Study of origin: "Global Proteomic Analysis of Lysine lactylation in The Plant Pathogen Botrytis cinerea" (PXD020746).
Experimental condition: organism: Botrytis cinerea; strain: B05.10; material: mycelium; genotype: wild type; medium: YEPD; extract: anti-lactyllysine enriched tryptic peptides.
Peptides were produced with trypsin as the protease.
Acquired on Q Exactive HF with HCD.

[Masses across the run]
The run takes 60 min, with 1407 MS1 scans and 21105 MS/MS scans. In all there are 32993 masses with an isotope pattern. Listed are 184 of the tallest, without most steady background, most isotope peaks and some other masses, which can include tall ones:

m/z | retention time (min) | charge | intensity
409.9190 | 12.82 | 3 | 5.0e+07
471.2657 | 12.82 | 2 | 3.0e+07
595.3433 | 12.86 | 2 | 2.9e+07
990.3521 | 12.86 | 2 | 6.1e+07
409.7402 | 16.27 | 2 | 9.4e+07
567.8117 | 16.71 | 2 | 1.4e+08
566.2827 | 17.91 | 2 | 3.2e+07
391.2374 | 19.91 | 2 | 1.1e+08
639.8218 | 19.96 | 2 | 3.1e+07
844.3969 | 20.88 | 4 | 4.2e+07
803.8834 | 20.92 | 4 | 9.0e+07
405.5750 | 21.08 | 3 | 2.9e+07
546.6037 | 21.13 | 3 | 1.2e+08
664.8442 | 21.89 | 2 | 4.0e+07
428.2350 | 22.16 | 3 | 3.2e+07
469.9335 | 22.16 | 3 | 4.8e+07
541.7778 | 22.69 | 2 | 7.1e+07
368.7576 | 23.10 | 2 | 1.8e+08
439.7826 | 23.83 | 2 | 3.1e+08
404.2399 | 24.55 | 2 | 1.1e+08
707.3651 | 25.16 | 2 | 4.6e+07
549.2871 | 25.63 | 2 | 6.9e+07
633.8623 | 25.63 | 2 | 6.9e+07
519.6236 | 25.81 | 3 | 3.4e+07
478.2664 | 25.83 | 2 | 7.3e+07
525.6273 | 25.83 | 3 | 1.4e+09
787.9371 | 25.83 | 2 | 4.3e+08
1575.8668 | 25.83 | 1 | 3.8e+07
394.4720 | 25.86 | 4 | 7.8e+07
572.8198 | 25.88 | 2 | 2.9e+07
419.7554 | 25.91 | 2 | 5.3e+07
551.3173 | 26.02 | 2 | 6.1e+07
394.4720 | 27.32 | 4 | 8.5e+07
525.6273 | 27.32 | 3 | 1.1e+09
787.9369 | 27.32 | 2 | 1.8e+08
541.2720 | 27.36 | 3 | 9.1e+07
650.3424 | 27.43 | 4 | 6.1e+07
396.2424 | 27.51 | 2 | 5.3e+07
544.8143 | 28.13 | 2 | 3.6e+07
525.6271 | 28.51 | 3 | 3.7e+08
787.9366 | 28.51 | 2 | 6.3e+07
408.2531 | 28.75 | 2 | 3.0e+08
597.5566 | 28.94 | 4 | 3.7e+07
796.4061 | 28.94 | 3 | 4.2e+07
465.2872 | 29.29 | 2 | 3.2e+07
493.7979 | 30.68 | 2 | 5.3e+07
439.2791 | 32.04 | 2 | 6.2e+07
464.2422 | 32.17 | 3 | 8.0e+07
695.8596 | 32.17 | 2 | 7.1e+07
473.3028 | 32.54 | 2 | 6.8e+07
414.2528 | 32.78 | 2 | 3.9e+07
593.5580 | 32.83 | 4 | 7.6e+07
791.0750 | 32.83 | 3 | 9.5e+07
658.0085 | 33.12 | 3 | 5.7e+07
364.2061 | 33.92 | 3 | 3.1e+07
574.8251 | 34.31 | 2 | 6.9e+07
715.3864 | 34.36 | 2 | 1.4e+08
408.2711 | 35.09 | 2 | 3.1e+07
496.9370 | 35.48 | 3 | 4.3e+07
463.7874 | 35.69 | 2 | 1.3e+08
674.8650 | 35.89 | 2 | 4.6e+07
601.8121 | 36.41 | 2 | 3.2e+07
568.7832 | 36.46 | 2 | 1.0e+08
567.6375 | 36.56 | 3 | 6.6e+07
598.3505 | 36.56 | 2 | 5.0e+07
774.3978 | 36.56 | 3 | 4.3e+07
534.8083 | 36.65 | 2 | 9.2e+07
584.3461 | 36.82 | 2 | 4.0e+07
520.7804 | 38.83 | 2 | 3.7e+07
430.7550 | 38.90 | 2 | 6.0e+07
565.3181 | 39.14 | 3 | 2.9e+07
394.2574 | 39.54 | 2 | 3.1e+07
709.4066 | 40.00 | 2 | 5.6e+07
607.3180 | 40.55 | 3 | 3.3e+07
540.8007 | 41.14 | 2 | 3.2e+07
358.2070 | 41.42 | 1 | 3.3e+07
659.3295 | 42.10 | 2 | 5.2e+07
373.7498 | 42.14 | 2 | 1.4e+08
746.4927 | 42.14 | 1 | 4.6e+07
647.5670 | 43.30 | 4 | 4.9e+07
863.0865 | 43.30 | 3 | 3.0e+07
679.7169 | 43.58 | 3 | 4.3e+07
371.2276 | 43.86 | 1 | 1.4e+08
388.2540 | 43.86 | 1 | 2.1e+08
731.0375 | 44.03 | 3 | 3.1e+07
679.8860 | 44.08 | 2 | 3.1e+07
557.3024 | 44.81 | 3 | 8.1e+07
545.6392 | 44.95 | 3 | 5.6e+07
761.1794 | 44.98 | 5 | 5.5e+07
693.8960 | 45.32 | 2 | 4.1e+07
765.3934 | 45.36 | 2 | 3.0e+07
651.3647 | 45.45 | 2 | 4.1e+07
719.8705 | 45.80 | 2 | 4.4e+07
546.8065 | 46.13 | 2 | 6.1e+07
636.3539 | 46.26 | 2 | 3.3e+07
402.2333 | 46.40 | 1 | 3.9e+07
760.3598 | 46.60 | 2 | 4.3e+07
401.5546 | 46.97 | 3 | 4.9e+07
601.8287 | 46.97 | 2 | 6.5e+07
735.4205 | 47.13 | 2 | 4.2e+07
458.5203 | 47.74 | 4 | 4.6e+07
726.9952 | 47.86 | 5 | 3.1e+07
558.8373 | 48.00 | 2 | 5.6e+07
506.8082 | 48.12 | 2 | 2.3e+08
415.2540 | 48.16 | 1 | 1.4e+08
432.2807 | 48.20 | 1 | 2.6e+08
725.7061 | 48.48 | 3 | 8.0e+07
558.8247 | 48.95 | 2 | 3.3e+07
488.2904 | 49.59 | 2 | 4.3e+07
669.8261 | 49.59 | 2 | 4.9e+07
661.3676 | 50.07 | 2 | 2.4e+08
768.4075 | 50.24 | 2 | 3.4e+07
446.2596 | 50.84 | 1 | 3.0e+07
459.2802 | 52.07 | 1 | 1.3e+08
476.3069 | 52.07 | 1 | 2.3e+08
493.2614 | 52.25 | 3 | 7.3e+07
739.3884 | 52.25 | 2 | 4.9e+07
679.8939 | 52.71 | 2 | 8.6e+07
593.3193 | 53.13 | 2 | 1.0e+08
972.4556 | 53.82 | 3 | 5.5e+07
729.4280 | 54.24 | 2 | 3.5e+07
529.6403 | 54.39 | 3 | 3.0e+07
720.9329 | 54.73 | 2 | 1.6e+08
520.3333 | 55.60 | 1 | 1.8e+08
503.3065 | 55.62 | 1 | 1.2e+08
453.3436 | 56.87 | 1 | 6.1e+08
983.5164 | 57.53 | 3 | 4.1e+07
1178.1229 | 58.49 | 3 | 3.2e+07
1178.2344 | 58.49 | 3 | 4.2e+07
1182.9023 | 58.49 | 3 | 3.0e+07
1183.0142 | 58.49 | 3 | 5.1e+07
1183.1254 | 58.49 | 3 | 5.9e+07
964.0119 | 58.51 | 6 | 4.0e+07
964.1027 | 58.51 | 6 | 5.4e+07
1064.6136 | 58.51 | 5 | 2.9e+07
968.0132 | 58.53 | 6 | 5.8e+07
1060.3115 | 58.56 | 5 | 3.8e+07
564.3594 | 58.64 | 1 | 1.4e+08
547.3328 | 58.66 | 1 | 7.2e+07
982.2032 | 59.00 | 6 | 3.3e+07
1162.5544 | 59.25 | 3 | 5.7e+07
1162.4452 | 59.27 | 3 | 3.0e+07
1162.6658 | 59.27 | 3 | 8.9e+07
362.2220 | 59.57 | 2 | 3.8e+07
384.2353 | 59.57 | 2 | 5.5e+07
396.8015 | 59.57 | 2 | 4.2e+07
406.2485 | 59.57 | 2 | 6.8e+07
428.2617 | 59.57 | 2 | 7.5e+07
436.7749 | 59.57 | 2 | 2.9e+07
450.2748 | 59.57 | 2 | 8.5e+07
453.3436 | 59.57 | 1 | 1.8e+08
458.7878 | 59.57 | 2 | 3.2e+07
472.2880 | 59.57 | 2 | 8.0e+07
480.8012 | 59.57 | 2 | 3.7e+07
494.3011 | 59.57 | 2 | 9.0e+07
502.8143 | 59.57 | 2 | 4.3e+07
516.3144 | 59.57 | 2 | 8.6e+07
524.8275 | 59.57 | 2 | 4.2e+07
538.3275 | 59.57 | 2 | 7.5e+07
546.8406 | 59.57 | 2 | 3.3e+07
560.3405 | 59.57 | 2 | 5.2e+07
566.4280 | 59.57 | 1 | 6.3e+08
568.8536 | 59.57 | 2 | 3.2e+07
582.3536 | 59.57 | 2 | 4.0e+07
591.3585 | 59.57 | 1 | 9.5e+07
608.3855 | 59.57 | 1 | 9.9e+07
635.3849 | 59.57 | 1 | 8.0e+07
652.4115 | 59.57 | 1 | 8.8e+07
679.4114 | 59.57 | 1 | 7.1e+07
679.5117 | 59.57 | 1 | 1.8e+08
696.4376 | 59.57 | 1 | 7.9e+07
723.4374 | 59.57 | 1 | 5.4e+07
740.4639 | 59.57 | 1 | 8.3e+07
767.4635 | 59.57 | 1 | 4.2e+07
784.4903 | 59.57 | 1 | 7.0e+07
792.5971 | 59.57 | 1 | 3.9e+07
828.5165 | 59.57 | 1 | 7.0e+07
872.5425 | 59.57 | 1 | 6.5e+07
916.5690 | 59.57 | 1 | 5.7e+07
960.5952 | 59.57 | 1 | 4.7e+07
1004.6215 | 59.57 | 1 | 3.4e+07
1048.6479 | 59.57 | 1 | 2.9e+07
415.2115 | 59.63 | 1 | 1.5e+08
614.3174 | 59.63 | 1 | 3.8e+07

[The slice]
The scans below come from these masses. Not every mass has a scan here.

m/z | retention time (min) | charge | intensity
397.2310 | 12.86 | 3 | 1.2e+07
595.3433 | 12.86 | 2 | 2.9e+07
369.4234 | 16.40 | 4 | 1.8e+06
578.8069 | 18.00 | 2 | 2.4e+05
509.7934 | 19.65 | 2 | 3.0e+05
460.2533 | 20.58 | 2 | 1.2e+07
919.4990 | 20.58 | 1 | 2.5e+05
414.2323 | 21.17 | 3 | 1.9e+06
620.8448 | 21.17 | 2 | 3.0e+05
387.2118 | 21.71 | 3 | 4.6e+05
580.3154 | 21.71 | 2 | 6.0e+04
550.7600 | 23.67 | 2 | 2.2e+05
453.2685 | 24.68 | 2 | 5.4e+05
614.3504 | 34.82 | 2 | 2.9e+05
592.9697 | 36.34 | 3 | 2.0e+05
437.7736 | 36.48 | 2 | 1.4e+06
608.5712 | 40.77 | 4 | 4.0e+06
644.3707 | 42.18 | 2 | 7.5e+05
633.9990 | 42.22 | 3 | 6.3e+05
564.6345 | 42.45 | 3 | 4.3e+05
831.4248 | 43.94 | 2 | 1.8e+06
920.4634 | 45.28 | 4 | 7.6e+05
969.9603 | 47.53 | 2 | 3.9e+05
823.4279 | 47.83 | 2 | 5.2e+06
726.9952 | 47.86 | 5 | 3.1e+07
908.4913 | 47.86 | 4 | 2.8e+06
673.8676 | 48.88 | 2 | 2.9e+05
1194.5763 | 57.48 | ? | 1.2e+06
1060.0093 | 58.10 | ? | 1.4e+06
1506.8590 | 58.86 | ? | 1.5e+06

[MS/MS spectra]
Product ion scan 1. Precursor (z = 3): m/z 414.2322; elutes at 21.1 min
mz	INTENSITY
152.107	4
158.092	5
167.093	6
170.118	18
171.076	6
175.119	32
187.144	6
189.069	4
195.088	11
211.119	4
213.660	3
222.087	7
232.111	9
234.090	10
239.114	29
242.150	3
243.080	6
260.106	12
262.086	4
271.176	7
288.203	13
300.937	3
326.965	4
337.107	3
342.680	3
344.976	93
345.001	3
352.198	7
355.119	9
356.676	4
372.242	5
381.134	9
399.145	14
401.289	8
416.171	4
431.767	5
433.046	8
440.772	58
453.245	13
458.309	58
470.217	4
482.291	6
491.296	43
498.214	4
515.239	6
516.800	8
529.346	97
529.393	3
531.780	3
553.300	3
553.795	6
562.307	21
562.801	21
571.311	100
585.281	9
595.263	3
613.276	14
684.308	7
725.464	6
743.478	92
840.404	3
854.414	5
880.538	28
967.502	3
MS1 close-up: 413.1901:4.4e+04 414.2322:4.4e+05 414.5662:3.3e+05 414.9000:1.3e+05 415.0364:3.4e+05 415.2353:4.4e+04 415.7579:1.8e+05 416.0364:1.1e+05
Assignment: VC(cam)THK(hib)AGLIR (prob. 90%)
Peak annotations: 158.092 = y1-NH3+, 175.119 = y1+, 211.119 = int. TH-CO, 232.111 = a2+, 234.090 = int. C(cam)T-CO, 239.114 = int. TH, 242.150 = int. AGL, 260.106 = b2+, 262.086 = int. C(cam)T, 271.176 = y2-NH3+, 288.203 = y2+, 352.198 = int. HK(hib), 356.676 = b5++, 372.242 = y6++, 381.134 = int. C(cam)TH-H2O, 399.145 = int. C(cam)TH, 401.289 = y3+, 440.772 = y7++, 453.245 = int. THK(hib), 458.309 = y4+, 470.217 = a4+, 482.291 = y8-H2O++, 491.296 = y8++, 498.214 = b4+, 529.346 = y5+, 562.307 = y9-H2O++, 562.801 = y9-NH3++, 571.311 = y9++, 613.276 = int. C(cam)THK(hib), 743.478 = y6+, 840.404 = b7+, 880.538 = y7+

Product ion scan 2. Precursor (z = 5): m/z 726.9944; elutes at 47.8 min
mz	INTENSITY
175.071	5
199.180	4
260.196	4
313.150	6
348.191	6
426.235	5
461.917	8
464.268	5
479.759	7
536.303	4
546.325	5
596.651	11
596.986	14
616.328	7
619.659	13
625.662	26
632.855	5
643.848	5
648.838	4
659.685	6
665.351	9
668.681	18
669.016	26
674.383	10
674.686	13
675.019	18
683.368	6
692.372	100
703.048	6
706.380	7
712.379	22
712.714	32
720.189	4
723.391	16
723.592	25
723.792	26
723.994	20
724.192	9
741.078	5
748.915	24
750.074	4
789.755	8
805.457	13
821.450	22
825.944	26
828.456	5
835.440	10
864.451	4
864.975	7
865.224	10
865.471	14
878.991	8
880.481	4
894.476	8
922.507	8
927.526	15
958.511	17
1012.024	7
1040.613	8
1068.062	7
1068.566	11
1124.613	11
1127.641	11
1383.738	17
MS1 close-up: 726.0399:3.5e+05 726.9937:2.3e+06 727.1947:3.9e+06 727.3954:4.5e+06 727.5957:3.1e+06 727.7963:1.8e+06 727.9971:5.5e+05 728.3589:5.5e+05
Assignment: SSSSLRPLVLSHGSLEHSFLIPTNIHFQASQIK (prob. 99%)
Peak annotations: 175.071 = b2+, 260.196 = y2+, 313.150 = int. PTN, 348.191 = int. SFL, 426.235 = int. IPTN, 461.917 = y12+++, 464.268 = b9++, 479.759 = y8++, 536.303 = y9++, 546.325 = y5+, 596.651 = b17+++, 596.986 = b17+++ iso1, 625.662 = b18+++, 632.855 = b12++, 643.848 = y11++, 674.383 = y6+, 674.686 = b19+++, 675.019 = b19+++ iso1, 683.368 = y12-H2O++, 692.372 = y12++, 712.379 = b20+++, 712.714 = b20+++ iso1, 723.391 = parent-H2O^5, 723.592 = parent-NH3^5, 723.792 = parent-NH3^5 iso1, 723.994 = parent-NH3^5 iso2, 724.192 = parent-NH3^5 iso3, 748.915 = y13++, 750.074 = b21+++, 789.755 = y21+++, 805.457 = y14++, 821.450 = y7+, 825.944 = b16++, 828.456 = b8+, 835.440 = y22+++, 864.451 = y23+++, 878.991 = y15++, 894.476 = b17++, 922.507 = y16++, 927.526 = b9+, 958.511 = y8+, 1040.613 = b10+, 1068.062 = b20++, 1068.566 = b20++ iso1, 1124.613 = b21++, 1127.641 = b11+, 1383.738 = y12+

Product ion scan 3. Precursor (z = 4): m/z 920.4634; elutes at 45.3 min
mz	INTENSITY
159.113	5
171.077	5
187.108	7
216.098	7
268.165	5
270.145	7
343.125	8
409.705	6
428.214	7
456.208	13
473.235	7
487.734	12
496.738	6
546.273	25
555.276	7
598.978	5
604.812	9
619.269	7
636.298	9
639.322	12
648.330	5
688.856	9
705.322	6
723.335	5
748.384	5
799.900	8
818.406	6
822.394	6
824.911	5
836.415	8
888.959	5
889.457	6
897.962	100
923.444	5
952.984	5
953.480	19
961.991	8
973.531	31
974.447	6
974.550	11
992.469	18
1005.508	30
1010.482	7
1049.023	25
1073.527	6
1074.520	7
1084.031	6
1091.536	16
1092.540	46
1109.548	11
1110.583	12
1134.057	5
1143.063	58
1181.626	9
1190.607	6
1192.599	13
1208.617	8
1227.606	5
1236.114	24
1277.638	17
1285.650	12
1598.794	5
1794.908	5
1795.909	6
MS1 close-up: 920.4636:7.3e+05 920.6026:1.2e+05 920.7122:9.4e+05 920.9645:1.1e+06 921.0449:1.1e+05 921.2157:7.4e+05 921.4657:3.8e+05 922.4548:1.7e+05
Assignment: QSSGLYSLSSVVSVTSSSQPVTCNVAHPATNTKVDK (prob. 99%)
Peak annotations: 159.113 = int. SV-CO, 187.108 = int. SV, 216.098 = b2+, 270.145 = int. PAT, 343.125 = b4-NH3+, 456.208 = b5-NH3+, 473.235 = b5+, 598.978 = y17+++, 619.269 = b6-NH3+, 636.298 = b6+, 705.322 = b7-H2O+, 723.335 = b7+, 799.900 = y15++, 818.406 = b8-H2O+, 836.415 = b8+, 888.959 = y17-H2O++, 889.457 = y17-NH3++, 897.962 = y17++, 923.444 = b9+, 952.984 = y18-H2O++, 953.480 = y18-NH3++, 961.991 = y18++, 973.531 = y9+, 992.469 = b10-H2O+, 1005.508 = y19++, 1010.482 = b10+, 1049.023 = y20++, 1084.031 = y21-NH3++, 1091.536 = b11-H2O+, 1092.540 = y21++, 1109.548 = b11+, 1110.583 = y10+, 1134.057 = y22-H2O++, 1143.063 = y22++, 1181.626 = y11+, 1190.607 = b12-H2O+, 1192.599 = y23++, 1208.617 = b12+, 1227.606 = y24-NH3++, 1236.114 = y24++, 1277.638 = b13-H2O+, 1285.650 = y25++, 1598.794 = y15+, 1794.908 = y17+, 1795.909 = y17+ iso1

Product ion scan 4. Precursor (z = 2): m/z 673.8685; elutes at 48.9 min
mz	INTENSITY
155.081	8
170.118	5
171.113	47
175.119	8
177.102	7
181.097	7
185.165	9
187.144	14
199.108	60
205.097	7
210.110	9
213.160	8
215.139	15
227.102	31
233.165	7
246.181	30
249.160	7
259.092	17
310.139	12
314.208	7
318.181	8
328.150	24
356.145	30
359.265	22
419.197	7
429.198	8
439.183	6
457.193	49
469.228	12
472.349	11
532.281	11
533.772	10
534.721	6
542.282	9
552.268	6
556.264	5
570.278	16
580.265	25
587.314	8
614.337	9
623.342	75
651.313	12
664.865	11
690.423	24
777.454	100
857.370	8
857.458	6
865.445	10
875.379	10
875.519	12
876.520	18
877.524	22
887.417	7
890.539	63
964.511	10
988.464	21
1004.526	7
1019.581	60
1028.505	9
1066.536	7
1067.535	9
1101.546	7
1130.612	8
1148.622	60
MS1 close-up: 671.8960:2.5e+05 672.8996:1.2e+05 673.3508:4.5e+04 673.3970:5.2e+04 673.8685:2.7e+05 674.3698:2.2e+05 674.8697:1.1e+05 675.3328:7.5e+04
Assignment: TPEEISSMILVK (prob. 99%)
Peak annotations: 171.113 = a2+, 181.097 = b2-H2O+, 185.165 = int. LV-CO, 199.108 = b2+, 213.160 = int. LV, 227.102 = int. PE, 246.181 = y2+, 259.092 = int. EE, 310.139 = b3-H2O+, 328.150 = b3+, 356.145 = int. PEE, 359.265 = y3+, 419.197 = int. ISSM, 429.198 = a4+, 439.183 = b4-H2O+, 457.193 = b4+, 469.228 = int. PEEI, 472.349 = y4+, 542.282 = a5+, 552.268 = b5-H2O+, 556.264 = int. PEEIS, 570.278 = b5+, 614.337 = y11-H2O++, 623.342 = y11++, 664.865 = parent-H2O++, 690.423 = y6+, 777.454 = y7+, 857.370 = b8-H2O+, 875.379 = b8+, 890.539 = y8+, 988.464 = b9+, 1019.581 = y9+, 1101.546 = b10+, 1130.612 = y10-H2O+, 1148.622 = y10+

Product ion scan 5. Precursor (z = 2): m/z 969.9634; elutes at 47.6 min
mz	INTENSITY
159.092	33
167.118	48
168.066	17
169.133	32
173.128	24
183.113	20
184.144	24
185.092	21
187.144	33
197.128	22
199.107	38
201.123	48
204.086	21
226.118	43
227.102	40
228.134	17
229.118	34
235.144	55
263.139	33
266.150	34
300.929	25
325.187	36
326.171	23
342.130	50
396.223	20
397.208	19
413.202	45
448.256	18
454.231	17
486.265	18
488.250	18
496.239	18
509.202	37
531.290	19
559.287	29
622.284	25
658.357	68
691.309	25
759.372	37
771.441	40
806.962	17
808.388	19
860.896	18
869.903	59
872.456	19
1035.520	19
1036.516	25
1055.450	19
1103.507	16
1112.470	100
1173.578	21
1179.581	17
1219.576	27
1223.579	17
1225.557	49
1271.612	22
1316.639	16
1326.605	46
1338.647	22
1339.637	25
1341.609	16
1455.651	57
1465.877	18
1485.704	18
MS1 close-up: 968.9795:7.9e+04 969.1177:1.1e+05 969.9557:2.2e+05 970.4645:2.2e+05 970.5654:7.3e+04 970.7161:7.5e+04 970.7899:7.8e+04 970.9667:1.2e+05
Assignment: SLPSVETLGSC(cam)SVIC(cam)SDK (prob. 99%)
Peak annotations: 173.128 = a2+, 183.113 = b2-H2O+, 201.123 = b2+, 413.202 = int. PSVE, 509.202 = y4+, 622.284 = y5+, 808.388 = y7+, 860.896 = y16-H2O++, 869.903 = y16++, 1055.450 = y9+, 1112.470 = y10+, 1225.557 = y11+, 1326.605 = y12+, 1455.651 = y13+

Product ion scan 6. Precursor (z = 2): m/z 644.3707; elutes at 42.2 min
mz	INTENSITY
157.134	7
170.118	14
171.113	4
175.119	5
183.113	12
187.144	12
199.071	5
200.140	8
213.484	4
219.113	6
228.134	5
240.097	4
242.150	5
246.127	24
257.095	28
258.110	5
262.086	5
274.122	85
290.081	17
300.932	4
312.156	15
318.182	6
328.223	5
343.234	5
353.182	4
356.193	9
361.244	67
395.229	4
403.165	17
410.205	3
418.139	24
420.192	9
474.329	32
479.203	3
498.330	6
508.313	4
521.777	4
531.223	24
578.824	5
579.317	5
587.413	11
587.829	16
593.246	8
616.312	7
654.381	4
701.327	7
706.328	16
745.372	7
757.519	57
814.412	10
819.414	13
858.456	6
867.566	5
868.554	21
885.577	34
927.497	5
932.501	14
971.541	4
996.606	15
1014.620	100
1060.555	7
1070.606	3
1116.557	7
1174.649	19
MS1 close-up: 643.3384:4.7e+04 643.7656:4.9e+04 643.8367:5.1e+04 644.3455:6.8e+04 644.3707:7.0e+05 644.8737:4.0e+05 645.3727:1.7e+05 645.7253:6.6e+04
Assignment: LC(cam)EQLGLIKK(hib) (prob. 80%) / LC(cam)EQLGLIK(hib)K (prob. 10%)
The fragments leave the site open.
Peak annotations, assuming the first: 171.113 = int. LG, 240.097 = int. EQ-H2O, 242.150 = int. QL, 246.127 = a2+, 258.110 = int. EQ, 262.086 = int. C(cam)E-CO, 274.122 = b2+, 290.081 = int. C(cam)E, 343.234 = y2-H2O+, 361.244 = y2+, 403.165 = b3+, 418.139 = int. C(cam)EQ, 474.329 = y3+, 531.223 = b4+, 578.824 = y9-H2O++, 579.317 = y9-NH3++, 587.413 = y4+, 587.829 = y9++, 701.327 = b6+, 757.519 = y6+, 814.412 = b7+, 868.554 = y7-NH3+, 885.577 = y7+, 927.497 = b8+, 996.606 = y8-H2O+, 1014.620 = y8+, 1174.649 = y9+

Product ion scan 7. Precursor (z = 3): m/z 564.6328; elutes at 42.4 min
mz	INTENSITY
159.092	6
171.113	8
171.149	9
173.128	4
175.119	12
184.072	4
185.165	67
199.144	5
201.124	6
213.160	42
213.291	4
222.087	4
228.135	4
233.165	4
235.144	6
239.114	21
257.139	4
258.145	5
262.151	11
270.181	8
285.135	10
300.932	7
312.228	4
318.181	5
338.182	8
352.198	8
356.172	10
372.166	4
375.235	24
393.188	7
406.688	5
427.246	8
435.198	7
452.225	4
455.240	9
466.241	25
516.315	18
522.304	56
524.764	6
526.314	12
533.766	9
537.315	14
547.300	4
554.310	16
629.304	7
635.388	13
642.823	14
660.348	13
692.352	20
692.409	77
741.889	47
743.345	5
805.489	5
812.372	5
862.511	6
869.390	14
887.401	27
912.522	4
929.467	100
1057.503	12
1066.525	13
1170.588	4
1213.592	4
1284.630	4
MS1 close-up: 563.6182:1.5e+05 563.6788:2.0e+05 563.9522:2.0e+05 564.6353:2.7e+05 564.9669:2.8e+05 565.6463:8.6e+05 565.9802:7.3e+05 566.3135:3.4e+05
Assignment: THVQYGGSGLGLFISR (prob. 99%)
Peak annotations: 175.119 = y1+, 228.135 = int. GLG, 239.114 = b2+, 258.145 = int. SGL, 262.151 = y2+, 318.181 = int. GLF, 338.182 = b3+, 375.235 = y3+, 406.688 = b8-H2O++, 435.198 = b9-H2O++, 466.241 = b4+, 522.304 = y4+, 629.304 = b5+, 635.388 = y5+, 692.409 = y6+, 743.345 = b7+, 805.489 = y7+, 812.372 = b8-H2O+, 862.511 = y8+, 869.390 = b9-H2O+, 887.401 = b9+, 1057.503 = b11+, 1170.588 = b12+

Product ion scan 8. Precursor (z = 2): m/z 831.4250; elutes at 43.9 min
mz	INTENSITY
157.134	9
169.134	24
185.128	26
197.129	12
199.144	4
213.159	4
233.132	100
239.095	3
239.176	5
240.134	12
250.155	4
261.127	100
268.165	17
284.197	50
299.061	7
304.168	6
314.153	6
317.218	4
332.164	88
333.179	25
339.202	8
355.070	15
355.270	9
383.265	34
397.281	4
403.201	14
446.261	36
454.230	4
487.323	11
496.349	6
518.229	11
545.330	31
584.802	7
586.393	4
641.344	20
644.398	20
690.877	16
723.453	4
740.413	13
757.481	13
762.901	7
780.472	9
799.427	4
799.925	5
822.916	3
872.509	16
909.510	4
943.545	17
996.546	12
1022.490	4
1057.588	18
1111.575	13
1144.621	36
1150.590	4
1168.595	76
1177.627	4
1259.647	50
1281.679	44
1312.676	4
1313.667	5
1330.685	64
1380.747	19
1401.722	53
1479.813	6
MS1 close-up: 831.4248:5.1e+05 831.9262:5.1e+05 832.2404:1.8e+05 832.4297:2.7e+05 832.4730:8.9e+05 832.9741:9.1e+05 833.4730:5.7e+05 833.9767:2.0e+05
Assignment: M(ox)LAADSNADIVVLGEK (prob. 99%)
Peak annotations: 157.134 = int. LA-CO, 185.128 = int. LA, 197.129 = b2-CH4SO+, 199.144 = int. VV, 213.159 = int. IV, 233.132 = a2+, 261.127 = b2+, 268.165 = b3-CH4SO+, 304.168 = a3+, 314.153 = b3-H2O+, 332.164 = b3+, 333.179 = y3+, 339.202 = b4-CH4SO+, 403.201 = b4+, 446.261 = y4+, 454.230 = b5-CH4SO+, 518.229 = b5+, 545.330 = y5+, 644.398 = y6+, 757.481 = y7+, 799.427 = parent-CH4SO++, 799.925 = parent-CH4SO++ iso1, 822.916 = parent-NH3++, 872.509 = y8+, 943.545 = y9+, 1057.588 = y10+, 1144.621 = y11+, 1259.647 = y12+, 1312.676 = y13-H2O+, 1313.667 = y13-NH3+, 1330.685 = y13+, 1401.722 = y14+

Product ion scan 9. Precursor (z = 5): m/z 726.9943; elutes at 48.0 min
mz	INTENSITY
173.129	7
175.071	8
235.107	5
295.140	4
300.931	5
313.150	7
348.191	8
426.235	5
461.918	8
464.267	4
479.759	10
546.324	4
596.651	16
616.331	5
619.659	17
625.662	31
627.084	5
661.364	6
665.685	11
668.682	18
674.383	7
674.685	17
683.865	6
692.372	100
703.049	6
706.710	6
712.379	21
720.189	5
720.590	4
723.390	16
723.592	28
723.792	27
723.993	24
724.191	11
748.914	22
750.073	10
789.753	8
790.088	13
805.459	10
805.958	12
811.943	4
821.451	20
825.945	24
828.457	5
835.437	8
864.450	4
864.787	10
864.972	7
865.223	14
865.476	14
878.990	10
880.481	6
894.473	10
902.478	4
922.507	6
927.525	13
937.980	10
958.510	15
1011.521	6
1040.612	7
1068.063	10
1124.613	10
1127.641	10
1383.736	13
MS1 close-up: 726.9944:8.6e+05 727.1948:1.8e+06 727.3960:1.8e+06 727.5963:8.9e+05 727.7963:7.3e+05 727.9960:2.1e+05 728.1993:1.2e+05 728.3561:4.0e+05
Same precursor as scan 2 and at about the same time. The peaks in common include scan 2's y12+++, y13++, y14++, y15++, y16++, y21+++, y22+++ and y23+++.
Assignment: SSSSLRPLVLSHGSLEHSFLIPTNIHFQASQIK (prob. 99%)
Peak annotations: 175.071 = b2+, 235.107 = int. SF, 295.140 = int. PTN-H2O, 313.150 = int. PTN, 348.191 = int. SFL, 426.235 = int. IPTN, 461.918 = y12+++, 464.267 = b9++, 479.759 = y8++, 546.324 = y5+, 596.651 = b17+++, 625.662 = b18+++, 661.364 = b13++, 674.383 = y6+, 674.685 = b19+++, 683.865 = y12-NH3++, 692.372 = y12++, 712.379 = b20+++, 723.390 = parent-H2O^5, 723.592 = parent-NH3^5, 723.792 = parent-NH3^5 iso1, 723.993 = parent-NH3^5 iso2, 724.191 = parent-NH3^5 iso3, 748.914 = y13++, 750.073 = b21+++, 789.753 = y21+++, 790.088 = y21+++ iso1, 805.459 = y14++, 805.958 = y14++ iso1, 821.451 = y7+, 825.945 = b16++, 828.457 = b8+, 835.437 = y22+++, 864.450 = y23+++, 864.787 = y23+++ iso1, 878.990 = y15++, 894.473 = b17++, 922.507 = y16++, 927.525 = b9+, 958.510 = y8+, 1011.521 = b19++, 1040.612 = b10+, 1068.063 = b20++, 1124.613 = b21++, 1127.641 = b11+, 1383.736 = y12+

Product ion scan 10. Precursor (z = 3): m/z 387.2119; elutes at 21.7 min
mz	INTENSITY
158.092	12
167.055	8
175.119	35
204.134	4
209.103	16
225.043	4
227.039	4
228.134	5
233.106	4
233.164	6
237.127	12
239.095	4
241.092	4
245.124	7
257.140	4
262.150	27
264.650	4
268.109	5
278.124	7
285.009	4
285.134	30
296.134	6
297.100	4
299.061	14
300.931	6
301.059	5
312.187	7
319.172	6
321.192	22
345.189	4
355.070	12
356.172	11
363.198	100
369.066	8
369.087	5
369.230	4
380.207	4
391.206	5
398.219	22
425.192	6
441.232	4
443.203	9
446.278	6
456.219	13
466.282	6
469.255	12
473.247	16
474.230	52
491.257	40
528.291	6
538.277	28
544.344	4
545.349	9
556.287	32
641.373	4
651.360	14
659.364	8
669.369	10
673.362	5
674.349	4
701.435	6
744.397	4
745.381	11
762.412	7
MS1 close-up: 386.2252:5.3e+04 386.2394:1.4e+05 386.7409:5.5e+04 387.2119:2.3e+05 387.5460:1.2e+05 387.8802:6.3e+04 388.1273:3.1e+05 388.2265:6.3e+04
Assignment: LFHASLQTSR (prob. 99%)
Peak annotations: 158.092 = y1-NH3+, 175.119 = y1+, 209.103 = int. HA, 233.164 = a2+, 237.127 = y4-H2O++, 245.124 = y2-NH3+, 257.140 = int. FH-CO, 262.150 = y2+, 278.124 = int. HAS-H2O, 285.134 = int. FH, 296.134 = int. HAS, 345.189 = y3-H2O+, 356.172 = int. FHA, 363.198 = y3+, 380.207 = b3-H2O+, 398.219 = b3+, 441.232 = b8-NH3++, 443.203 = int. FHAS, 469.255 = b4+, 473.247 = y4-H2O+, 474.230 = y4-NH3+, 491.257 = y4+, 528.291 = a5+, 538.277 = b5-H2O+, 556.287 = b5+, 641.373 = a6+, 651.360 = b6-H2O+, 669.369 = b6+, 673.362 = y6-H2O+, 674.349 = y6-NH3+, 744.397 = y7-H2O+, 745.381 = y7-NH3+, 762.412 = y7+

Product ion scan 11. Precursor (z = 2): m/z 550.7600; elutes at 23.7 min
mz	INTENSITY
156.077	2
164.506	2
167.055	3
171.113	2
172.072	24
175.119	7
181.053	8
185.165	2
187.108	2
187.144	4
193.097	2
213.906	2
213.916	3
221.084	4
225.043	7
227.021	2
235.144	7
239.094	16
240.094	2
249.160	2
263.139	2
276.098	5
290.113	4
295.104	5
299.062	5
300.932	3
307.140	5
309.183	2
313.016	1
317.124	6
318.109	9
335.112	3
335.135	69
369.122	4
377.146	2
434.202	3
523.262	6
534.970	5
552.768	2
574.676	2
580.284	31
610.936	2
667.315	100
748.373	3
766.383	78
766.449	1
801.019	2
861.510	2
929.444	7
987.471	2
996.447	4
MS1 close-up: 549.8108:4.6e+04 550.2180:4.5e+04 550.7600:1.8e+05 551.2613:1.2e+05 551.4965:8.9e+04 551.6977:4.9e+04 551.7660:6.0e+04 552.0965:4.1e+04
Assignment: NGYVSGGGFSR (prob. 98%)
Peak annotations: 172.072 = b2+, 175.119 = y1+, 187.108 = int. VS, 235.144 = int. YV-CO, 263.139 = int. YV, 307.140 = a3+, 317.124 = b3-H2O+, 318.109 = b3-NH3+, 335.135 = b3+, 434.202 = b4+, 523.262 = y5+, 580.284 = y6+, 667.315 = y7+, 748.373 = y8-H2O+, 766.383 = y8+, 929.444 = y9+

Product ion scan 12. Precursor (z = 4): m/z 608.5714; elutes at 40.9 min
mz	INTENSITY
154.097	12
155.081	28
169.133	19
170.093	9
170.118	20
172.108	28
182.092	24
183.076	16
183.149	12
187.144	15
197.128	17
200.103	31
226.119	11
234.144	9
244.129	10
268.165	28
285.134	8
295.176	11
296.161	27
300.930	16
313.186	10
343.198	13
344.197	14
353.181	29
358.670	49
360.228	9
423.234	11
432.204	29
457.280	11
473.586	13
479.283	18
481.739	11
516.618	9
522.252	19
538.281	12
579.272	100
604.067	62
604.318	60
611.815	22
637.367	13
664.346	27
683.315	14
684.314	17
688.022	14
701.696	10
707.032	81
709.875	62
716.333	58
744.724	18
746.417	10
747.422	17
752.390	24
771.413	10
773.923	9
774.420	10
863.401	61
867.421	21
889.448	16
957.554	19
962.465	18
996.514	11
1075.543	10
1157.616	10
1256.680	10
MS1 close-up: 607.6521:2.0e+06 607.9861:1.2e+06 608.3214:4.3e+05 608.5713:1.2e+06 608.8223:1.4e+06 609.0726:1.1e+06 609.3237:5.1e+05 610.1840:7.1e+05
Assignment: QAIGAK(hib)DDKPVFLVFHGGSGSSK (prob. 90%)
Peak annotations: 169.133 = int. PV-CO, 172.108 = a2+, 182.092 = b2-H2O+, 183.076 = b2-NH3+, 197.128 = int. PV, 200.103 = b2+, 234.144 = y2+, 244.129 = int. DK, 285.134 = int. FH, 295.176 = b3-H2O+, 296.161 = b3-NH3+, 313.186 = b3+, 343.198 = int. GAK(hib), 344.197 = int. PVF, 353.181 = b4-NH3+, 358.670 = y8++, 360.228 = int. VFL, 423.234 = b5-H2O+, 432.204 = y9++, 457.280 = int. PVFL, 473.586 = y14+++, 481.739 = y10++, 522.252 = y6+, 538.281 = y11++, 579.272 = y7+, 604.067 = parent-H2O++++, 604.318 = parent-NH3++++, 611.815 = y12++, 637.367 = b6-H2O+, 664.346 = y18+++, 688.022 = y19+++, 707.032 = y20+++, 709.875 = y14++, 716.333 = y8+, 744.724 = y21+++, 752.390 = b7-H2O+, 773.923 = y15++, 774.420 = y15++ iso1, 863.401 = y9+, 867.421 = b8-H2O+, 962.465 = y10+, 1075.543 = y11+

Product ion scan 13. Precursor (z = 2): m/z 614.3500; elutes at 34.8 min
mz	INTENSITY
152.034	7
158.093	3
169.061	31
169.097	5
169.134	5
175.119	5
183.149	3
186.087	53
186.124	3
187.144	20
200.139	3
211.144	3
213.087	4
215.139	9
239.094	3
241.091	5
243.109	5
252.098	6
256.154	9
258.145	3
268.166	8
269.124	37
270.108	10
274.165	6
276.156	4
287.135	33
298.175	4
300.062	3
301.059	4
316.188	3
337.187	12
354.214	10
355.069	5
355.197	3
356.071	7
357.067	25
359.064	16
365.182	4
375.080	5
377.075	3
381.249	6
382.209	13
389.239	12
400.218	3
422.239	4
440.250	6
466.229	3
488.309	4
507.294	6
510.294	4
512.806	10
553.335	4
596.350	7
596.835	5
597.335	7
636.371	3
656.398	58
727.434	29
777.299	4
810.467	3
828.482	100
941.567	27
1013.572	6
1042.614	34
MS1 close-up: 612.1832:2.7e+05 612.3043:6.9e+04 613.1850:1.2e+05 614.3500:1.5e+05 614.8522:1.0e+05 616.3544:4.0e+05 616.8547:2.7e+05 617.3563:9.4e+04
Assignment: GQTITAPAVLEK (prob. 99%)
Peak annotations: 158.093 = a2+, 169.061 = b2-NH3+, 169.097 = int. AP, 186.087 = b2+, 187.144 = int. TI-CO, 215.139 = int. TI, 258.145 = y2-H2O+, 268.166 = int. PAV, 269.124 = b3-H2O+, 270.108 = b3-NH3+, 276.156 = y2+, 287.135 = b3+, 298.175 = int. TIT-H2O, 316.188 = int. TIT, 381.249 = int. PAVL, 382.209 = b4-H2O+, 389.239 = y3+, 400.218 = b4+, 488.309 = y4+, 510.294 = int. PAVLE, 512.806 = y10-H2O++, 656.398 = y6+, 727.434 = y7+, 810.467 = y8-H2O+, 828.482 = y8+, 941.567 = y9+, 1042.614 = y10+

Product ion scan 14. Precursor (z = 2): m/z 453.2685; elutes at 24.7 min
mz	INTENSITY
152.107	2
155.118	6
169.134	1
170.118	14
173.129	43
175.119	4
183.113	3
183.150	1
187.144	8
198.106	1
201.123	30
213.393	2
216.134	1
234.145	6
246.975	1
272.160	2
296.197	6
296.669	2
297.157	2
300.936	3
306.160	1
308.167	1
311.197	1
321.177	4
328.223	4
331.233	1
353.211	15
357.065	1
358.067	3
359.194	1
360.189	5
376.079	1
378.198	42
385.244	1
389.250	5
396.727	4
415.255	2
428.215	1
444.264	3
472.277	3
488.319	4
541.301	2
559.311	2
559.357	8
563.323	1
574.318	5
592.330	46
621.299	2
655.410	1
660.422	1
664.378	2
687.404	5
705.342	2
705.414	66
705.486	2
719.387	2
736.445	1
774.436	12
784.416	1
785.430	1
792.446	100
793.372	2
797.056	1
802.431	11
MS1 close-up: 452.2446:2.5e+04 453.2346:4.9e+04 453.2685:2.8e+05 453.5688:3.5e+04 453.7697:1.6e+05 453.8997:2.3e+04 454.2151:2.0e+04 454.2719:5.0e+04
Assignment: LSLK(hib)GSSK (prob. 90%)
Peak annotations: 173.129 = a2+, 183.113 = b2-H2O+, 201.123 = b2+, 216.134 = y2-H2O+, 234.145 = y2+, 272.160 = int. K(hib)G, 296.197 = b3-H2O+, 296.669 = y5++, 321.177 = y3+, 328.223 = int. LK(hib), 353.211 = y6++, 359.194 = int. K(hib)GS, 360.189 = y4-H2O+, 378.198 = y4+, 385.244 = int. LK(hib)G, 396.727 = y7++, 415.255 = int. SLK(hib), 444.264 = parent-H2O++, 472.277 = int. SLK(hib)G, 574.318 = y5-H2O+, 592.330 = y5+, 687.404 = y6-H2O+, 705.414 = y6+, 774.436 = y7-H2O+, 792.446 = y7+

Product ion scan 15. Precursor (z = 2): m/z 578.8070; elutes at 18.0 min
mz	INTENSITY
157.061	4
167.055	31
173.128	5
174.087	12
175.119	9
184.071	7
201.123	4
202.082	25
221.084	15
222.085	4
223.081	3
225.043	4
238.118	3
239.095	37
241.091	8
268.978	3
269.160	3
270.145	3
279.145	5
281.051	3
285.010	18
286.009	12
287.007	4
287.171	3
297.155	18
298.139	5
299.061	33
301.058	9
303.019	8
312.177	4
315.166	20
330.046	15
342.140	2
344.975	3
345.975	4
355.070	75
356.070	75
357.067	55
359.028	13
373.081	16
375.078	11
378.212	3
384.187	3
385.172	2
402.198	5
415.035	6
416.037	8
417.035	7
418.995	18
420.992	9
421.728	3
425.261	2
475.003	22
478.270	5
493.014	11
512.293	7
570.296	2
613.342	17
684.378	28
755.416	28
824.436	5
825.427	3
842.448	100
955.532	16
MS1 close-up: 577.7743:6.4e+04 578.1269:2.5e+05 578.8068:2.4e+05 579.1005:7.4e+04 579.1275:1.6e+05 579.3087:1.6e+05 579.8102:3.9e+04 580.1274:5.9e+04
Assignment: NSISAATSLHR (prob. 99%)
Peak annotations: 174.087 = a2+, 175.119 = y1+, 184.071 = b2-H2O+, 202.082 = b2+, 287.171 = a3+, 297.155 = b3-H2O+, 298.139 = b3-NH3+, 312.177 = y2+, 315.166 = b3+, 378.212 = y7++, 384.187 = b4-H2O+, 385.172 = b4-NH3+, 402.198 = b4+, 421.728 = y8++, 425.261 = y3+, 478.270 = y9++, 512.293 = y4+, 570.296 = parent-NH3++, 613.342 = y5+, 684.378 = y6+, 755.416 = y7+, 824.436 = y8-H2O+, 825.427 = y8-NH3+, 842.448 = y8+, 955.532 = y9+

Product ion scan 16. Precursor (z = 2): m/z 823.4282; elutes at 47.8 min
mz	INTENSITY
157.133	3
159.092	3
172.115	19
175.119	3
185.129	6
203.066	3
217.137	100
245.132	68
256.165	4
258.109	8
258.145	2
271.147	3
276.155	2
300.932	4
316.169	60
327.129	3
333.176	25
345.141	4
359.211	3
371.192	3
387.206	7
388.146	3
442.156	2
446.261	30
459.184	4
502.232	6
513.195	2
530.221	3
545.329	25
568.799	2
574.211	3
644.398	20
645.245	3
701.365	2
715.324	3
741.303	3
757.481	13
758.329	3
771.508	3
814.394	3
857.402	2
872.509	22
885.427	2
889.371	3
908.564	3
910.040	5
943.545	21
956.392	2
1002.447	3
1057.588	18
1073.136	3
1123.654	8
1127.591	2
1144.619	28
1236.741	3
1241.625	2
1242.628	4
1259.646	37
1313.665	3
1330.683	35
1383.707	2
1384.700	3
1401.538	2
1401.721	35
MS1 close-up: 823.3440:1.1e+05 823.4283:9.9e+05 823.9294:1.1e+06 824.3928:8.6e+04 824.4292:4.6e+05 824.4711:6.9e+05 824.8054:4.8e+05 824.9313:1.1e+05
Compared with scan 8, this peptide measures about 15.99 Da lighter. Recurring here: scan 8's y7+, y8+, y9+, y10+, y11+, y12+, y13+ and y14+. Moved by the same mass: scan 8's b2+ to 245.132, b3+ to 316.169, b4+ to 387.206, b5+ to 502.232.
Assignment: MLAADSNADIVVLGEK (prob. 99%)
Peak annotations: 157.133 = int. LA-CO, 185.129 = int. LA, 203.066 = int. DS, 217.137 = a2+, 245.132 = b2+, 256.165 = int. LAA, 258.109 = int. AAD, 258.145 = y2-H2O+, 276.155 = y2+, 316.169 = b3+, 333.176 = y3+, 345.141 = int. AADS, 359.211 = a4+, 371.192 = int. LAAD, 387.206 = b4+, 388.146 = int. ADSN, 446.261 = y4+, 502.232 = b5+, 545.329 = y5+, 644.398 = y6+, 701.365 = y14++, 757.481 = y7+, 872.509 = y8+, 889.371 = b9+, 943.545 = y9+, 1002.447 = b10+, 1057.588 = y10+, 1127.591 = y11-NH3+, 1144.619 = y11+, 1241.625 = y12-H2O+, 1242.628 = y12-NH3+, 1259.646 = y12+, 1313.665 = b13+, 1330.683 = y13+, 1383.707 = y14-H2O+, 1384.700 = y14-NH3+, 1401.721 = y14+

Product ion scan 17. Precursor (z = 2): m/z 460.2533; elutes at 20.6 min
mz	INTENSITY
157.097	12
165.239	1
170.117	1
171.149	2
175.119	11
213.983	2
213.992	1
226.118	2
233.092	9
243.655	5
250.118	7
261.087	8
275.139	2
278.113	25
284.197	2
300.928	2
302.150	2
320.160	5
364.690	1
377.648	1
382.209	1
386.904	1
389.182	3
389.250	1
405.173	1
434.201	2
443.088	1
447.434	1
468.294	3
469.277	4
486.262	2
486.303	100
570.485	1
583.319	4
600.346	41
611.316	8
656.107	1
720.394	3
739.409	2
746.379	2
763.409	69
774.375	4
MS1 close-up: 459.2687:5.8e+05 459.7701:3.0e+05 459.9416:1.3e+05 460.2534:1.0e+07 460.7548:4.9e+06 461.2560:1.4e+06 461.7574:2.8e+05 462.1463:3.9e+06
Assignment: GVYNPK(hib)R (prob. 90%)
Peak annotations: 157.097 = b2+, 175.119 = y1+, 250.118 = int. YN-CO, 278.113 = int. YN, 302.150 = b3-H2O+, 320.160 = b3+, 382.209 = y5++, 389.250 = y2+, 434.201 = b4+, 468.294 = y3-H2O+, 469.277 = y3-NH3+, 486.303 = y3+, 583.319 = y4-NH3+, 600.346 = y4+, 746.379 = y5-NH3+, 763.409 = y5+

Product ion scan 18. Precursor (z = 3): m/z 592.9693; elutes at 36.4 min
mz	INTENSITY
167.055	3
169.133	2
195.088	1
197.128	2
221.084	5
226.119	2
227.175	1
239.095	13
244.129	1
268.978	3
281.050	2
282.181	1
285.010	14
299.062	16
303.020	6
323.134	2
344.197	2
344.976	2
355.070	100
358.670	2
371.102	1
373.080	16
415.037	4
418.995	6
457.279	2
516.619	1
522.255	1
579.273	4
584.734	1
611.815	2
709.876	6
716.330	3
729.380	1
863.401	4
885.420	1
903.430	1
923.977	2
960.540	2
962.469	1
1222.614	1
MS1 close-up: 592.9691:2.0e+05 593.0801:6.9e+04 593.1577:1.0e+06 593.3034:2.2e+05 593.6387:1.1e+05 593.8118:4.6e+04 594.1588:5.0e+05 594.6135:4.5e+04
Against scan 12, the neutral mass is about 654.37 Da lighter. The peaks in common include scan 12's y6+, y7+, y8+, y8++, y9+, y10+, y12++ and y14++.
Assignment: DDKPVFLVFHGGSGSSK (prob. 90%)
Peak annotations: 358.670 = y8++, 522.255 = y6+, 579.273 = y7+, 611.815 = y12++, 709.876 = y14++, 716.330 = y8+, 863.401 = y9+, 962.469 = y10+, 1222.614 = y12+

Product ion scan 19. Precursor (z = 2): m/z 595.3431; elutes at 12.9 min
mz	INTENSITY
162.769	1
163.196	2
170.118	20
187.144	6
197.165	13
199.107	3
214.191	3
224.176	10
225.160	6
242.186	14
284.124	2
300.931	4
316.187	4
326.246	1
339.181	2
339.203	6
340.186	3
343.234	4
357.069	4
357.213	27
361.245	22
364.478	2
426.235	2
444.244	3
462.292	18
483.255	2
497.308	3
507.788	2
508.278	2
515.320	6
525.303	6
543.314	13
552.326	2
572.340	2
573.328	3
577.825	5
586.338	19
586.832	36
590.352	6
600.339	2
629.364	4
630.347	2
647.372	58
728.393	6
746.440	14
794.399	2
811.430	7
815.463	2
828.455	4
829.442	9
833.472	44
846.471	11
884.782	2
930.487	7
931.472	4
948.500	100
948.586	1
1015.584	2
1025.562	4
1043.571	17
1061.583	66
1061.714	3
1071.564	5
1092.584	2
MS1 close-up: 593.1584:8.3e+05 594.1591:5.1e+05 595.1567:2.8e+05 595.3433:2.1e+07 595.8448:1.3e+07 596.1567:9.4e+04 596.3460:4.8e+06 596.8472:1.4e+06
Assignment: KLDSVGQTK(hib)K (prob. 90%)
Peak annotations: 214.191 = a2+, 224.176 = b2-H2O+, 225.160 = b2-NH3+, 242.186 = b2+, 316.187 = int. TK(hib), 339.203 = b3-H2O+, 340.186 = b3-NH3+, 343.234 = y2-H2O+, 357.213 = b3+, 361.245 = y2+, 426.235 = b4-H2O+, 444.244 = b4+, 462.292 = y3+, 515.320 = a5+, 525.303 = b5-H2O+, 543.314 = b5+, 572.340 = y4-H2O+, 573.328 = y4-NH3+, 586.338 = parent-H2O++, 586.832 = parent-NH3++, 590.352 = y4+, 600.339 = b6+, 629.364 = y5-H2O+, 630.347 = y5-NH3+, 647.372 = y5+, 728.393 = b7+, 746.440 = y6+, 811.430 = b8-H2O+, 815.463 = y7-H2O+, 829.442 = b8+, 833.472 = y7+, 930.487 = y8-H2O+, 931.472 = y8-NH3+, 948.500 = y8+, 1015.584 = a9+, 1025.562 = b9-H2O+, 1043.571 = b9+, 1061.583 = y9+

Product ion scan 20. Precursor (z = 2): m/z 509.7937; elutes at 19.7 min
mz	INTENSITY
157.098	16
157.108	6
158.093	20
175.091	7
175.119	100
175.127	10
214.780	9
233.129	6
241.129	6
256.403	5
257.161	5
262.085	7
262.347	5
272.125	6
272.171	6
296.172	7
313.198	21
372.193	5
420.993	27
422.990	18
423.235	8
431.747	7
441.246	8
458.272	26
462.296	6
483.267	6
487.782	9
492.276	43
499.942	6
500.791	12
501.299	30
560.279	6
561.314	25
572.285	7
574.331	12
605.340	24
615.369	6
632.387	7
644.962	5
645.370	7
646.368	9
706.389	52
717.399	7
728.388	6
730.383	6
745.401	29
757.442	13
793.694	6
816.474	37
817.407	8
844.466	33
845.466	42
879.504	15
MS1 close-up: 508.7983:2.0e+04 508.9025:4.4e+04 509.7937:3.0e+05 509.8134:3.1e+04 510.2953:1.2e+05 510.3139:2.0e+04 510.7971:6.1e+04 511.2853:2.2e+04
Assignment: GVRTFPSVR (prob. 99%)
Peak annotations: 157.098 = b2+, 157.108 = y1-H2O+, 158.093 = y1-NH3+, 175.119 = y1+, 257.161 = y2-NH3+, 296.172 = b3-NH3+, 313.198 = b3+, 423.235 = y7-NH3++, 431.747 = y7++, 441.246 = y4-NH3+, 458.272 = y4+, 500.791 = parent-H2O++, 561.314 = b5+, 605.340 = y5+, 706.389 = y6+, 745.401 = b7+, 816.474 = a8+, 844.466 = b8+, 845.466 = y7-NH3+

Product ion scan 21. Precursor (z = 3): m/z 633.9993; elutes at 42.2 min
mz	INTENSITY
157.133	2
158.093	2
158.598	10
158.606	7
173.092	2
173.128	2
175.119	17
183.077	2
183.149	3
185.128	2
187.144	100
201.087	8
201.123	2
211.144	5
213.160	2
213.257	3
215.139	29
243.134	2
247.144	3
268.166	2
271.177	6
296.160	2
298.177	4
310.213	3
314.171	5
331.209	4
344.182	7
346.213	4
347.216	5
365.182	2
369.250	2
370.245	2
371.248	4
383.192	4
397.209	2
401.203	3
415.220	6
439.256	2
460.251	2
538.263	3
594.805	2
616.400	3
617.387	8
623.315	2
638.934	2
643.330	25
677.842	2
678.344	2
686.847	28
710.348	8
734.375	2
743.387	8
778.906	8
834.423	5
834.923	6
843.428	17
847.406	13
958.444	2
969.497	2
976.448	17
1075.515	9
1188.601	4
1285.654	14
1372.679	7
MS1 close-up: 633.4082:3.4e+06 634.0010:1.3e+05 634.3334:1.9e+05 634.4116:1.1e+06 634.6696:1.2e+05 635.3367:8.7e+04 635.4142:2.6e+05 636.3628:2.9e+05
Assignment: TIEAISPLVEHSYEGVR (prob. 99%)
Peak annotations: 157.133 = int. AI-CO, 158.093 = y1-NH3+, 173.092 = int. EA-CO, 173.128 = int. IS-CO, 175.119 = y1+, 183.077 = int. EA-H2O, 183.149 = int. PL-CO, 185.128 = int. AI, 187.144 = a2+, 201.087 = int. EA, 201.123 = int. IS, 211.144 = int. PL, 213.160 = int. LV, 215.139 = b2+, 243.134 = int. IE, 296.160 = int. IEA-H2O, 298.177 = int. ISP, 310.213 = int. PLV, 314.171 = int. IEA, 331.209 = y3+, 344.182 = b3+, 397.209 = b4-H2O+, 401.203 = int. EAIS, 415.220 = b4+, 439.256 = int. PLVE, 460.251 = y4+, 538.263 = y9++, 594.805 = y10++, 623.315 = y5+, 643.330 = y11++, 677.842 = y12-H2O++, 678.344 = y12-H2O++ iso1, 686.847 = y12++, 710.348 = y6+, 743.387 = y13++, 778.906 = y14++, 834.423 = y15-H2O++, 834.923 = y15-NH3++, 843.428 = y15++, 847.406 = y7+, 958.444 = y8-H2O+, 976.448 = y8+, 1075.515 = y9+, 1188.601 = y10+, 1285.654 = y11+, 1372.679 = y12+

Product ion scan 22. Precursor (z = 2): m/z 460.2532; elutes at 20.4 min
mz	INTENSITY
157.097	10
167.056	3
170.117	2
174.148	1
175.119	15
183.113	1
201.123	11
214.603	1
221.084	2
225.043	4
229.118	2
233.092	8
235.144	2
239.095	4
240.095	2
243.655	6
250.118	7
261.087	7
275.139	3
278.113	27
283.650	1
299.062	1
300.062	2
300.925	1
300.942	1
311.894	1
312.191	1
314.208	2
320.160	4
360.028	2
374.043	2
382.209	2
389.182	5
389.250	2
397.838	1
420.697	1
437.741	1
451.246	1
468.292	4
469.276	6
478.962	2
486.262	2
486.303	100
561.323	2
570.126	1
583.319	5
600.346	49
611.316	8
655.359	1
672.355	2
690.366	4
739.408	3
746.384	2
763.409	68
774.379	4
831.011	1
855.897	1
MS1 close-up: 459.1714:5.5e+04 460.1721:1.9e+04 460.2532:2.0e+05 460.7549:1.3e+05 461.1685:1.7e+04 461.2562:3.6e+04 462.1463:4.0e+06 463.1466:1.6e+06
Same precursor as scan 17 and at about the same time. Recurring here: that scan's b2+, b3+, y1+, y2+, y3+, y4+, y5+ and y5++.
Assignment: GVYNPK(hib)R (prob. 90%)
Peak annotations: 157.097 = b2+, 175.119 = y1+, 250.118 = int. YN-CO, 278.113 = int. YN, 312.191 = int. PK(hib), 320.160 = b3+, 382.209 = y5++, 389.250 = y2+, 451.246 = parent-H2O++, 468.292 = y3-H2O+, 469.276 = y3-NH3+, 486.303 = y3+, 583.319 = y4-NH3+, 600.346 = y4+, 746.384 = y5-NH3+, 763.409 = y5+

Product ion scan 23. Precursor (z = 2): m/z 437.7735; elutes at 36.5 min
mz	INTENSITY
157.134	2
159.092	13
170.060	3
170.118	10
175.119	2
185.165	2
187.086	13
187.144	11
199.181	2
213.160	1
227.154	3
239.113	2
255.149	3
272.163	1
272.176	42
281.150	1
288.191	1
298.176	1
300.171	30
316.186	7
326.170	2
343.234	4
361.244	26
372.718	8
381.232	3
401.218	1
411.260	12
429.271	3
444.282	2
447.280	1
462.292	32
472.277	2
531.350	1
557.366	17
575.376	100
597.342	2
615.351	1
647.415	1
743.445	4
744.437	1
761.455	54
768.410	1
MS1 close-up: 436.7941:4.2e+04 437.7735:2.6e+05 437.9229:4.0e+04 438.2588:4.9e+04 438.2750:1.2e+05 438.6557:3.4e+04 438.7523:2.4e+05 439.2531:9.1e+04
Assignment: no peptide assigned

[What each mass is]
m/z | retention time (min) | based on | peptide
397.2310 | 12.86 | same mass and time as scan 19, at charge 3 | KLDSVGQTK(hib)K
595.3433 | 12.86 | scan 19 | KLDSVGQTK(hib)K
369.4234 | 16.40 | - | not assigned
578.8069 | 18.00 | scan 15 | NSISAATSLHR
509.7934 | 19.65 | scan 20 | GVRTFPSVR
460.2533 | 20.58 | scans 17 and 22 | GVYNPK(hib)R
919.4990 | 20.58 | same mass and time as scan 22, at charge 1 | GVYNPK(hib)R
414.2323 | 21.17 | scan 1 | VC(cam)THK(hib)AGLIR
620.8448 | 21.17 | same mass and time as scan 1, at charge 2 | VC(cam)THK(hib)AGLIR
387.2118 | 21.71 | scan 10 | LFHASLQTSR
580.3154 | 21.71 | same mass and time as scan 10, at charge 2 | LFHASLQTSR
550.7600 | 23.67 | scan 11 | NGYVSGGGFSR
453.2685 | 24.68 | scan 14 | LSLK(hib)GSSK
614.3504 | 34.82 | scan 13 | GQTITAPAVLEK
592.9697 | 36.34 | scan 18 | DDKPVFLVFHGGSGSSK
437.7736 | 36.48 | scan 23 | not assigned
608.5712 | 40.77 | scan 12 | QAIGAK(hib)DDKPVFLVFHGGSGSSK
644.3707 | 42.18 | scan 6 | LC(cam)EQLGLIKK(hib) (site uncertain)
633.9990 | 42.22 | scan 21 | TIEAISPLVEHSYEGVR
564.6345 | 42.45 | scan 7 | THVQYGGSGLGLFISR
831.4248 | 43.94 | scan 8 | M(ox)LAADSNADIVVLGEK
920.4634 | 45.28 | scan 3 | QSSGLYSLSSVVSVTSSSQPVTCNVAHPATNTKVDK
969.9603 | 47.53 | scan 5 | SLPSVETLGSC(cam)SVIC(cam)SDK
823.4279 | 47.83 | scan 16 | MLAADSNADIVVLGEK
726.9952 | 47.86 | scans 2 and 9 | SSSSLRPLVLSHGSLEHSFLIPTNIHFQASQIK
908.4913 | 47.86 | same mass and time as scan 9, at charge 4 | SSSSLRPLVLSHGSLEHSFLIPTNIHFQASQIK
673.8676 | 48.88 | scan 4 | TPEEISSMILVK
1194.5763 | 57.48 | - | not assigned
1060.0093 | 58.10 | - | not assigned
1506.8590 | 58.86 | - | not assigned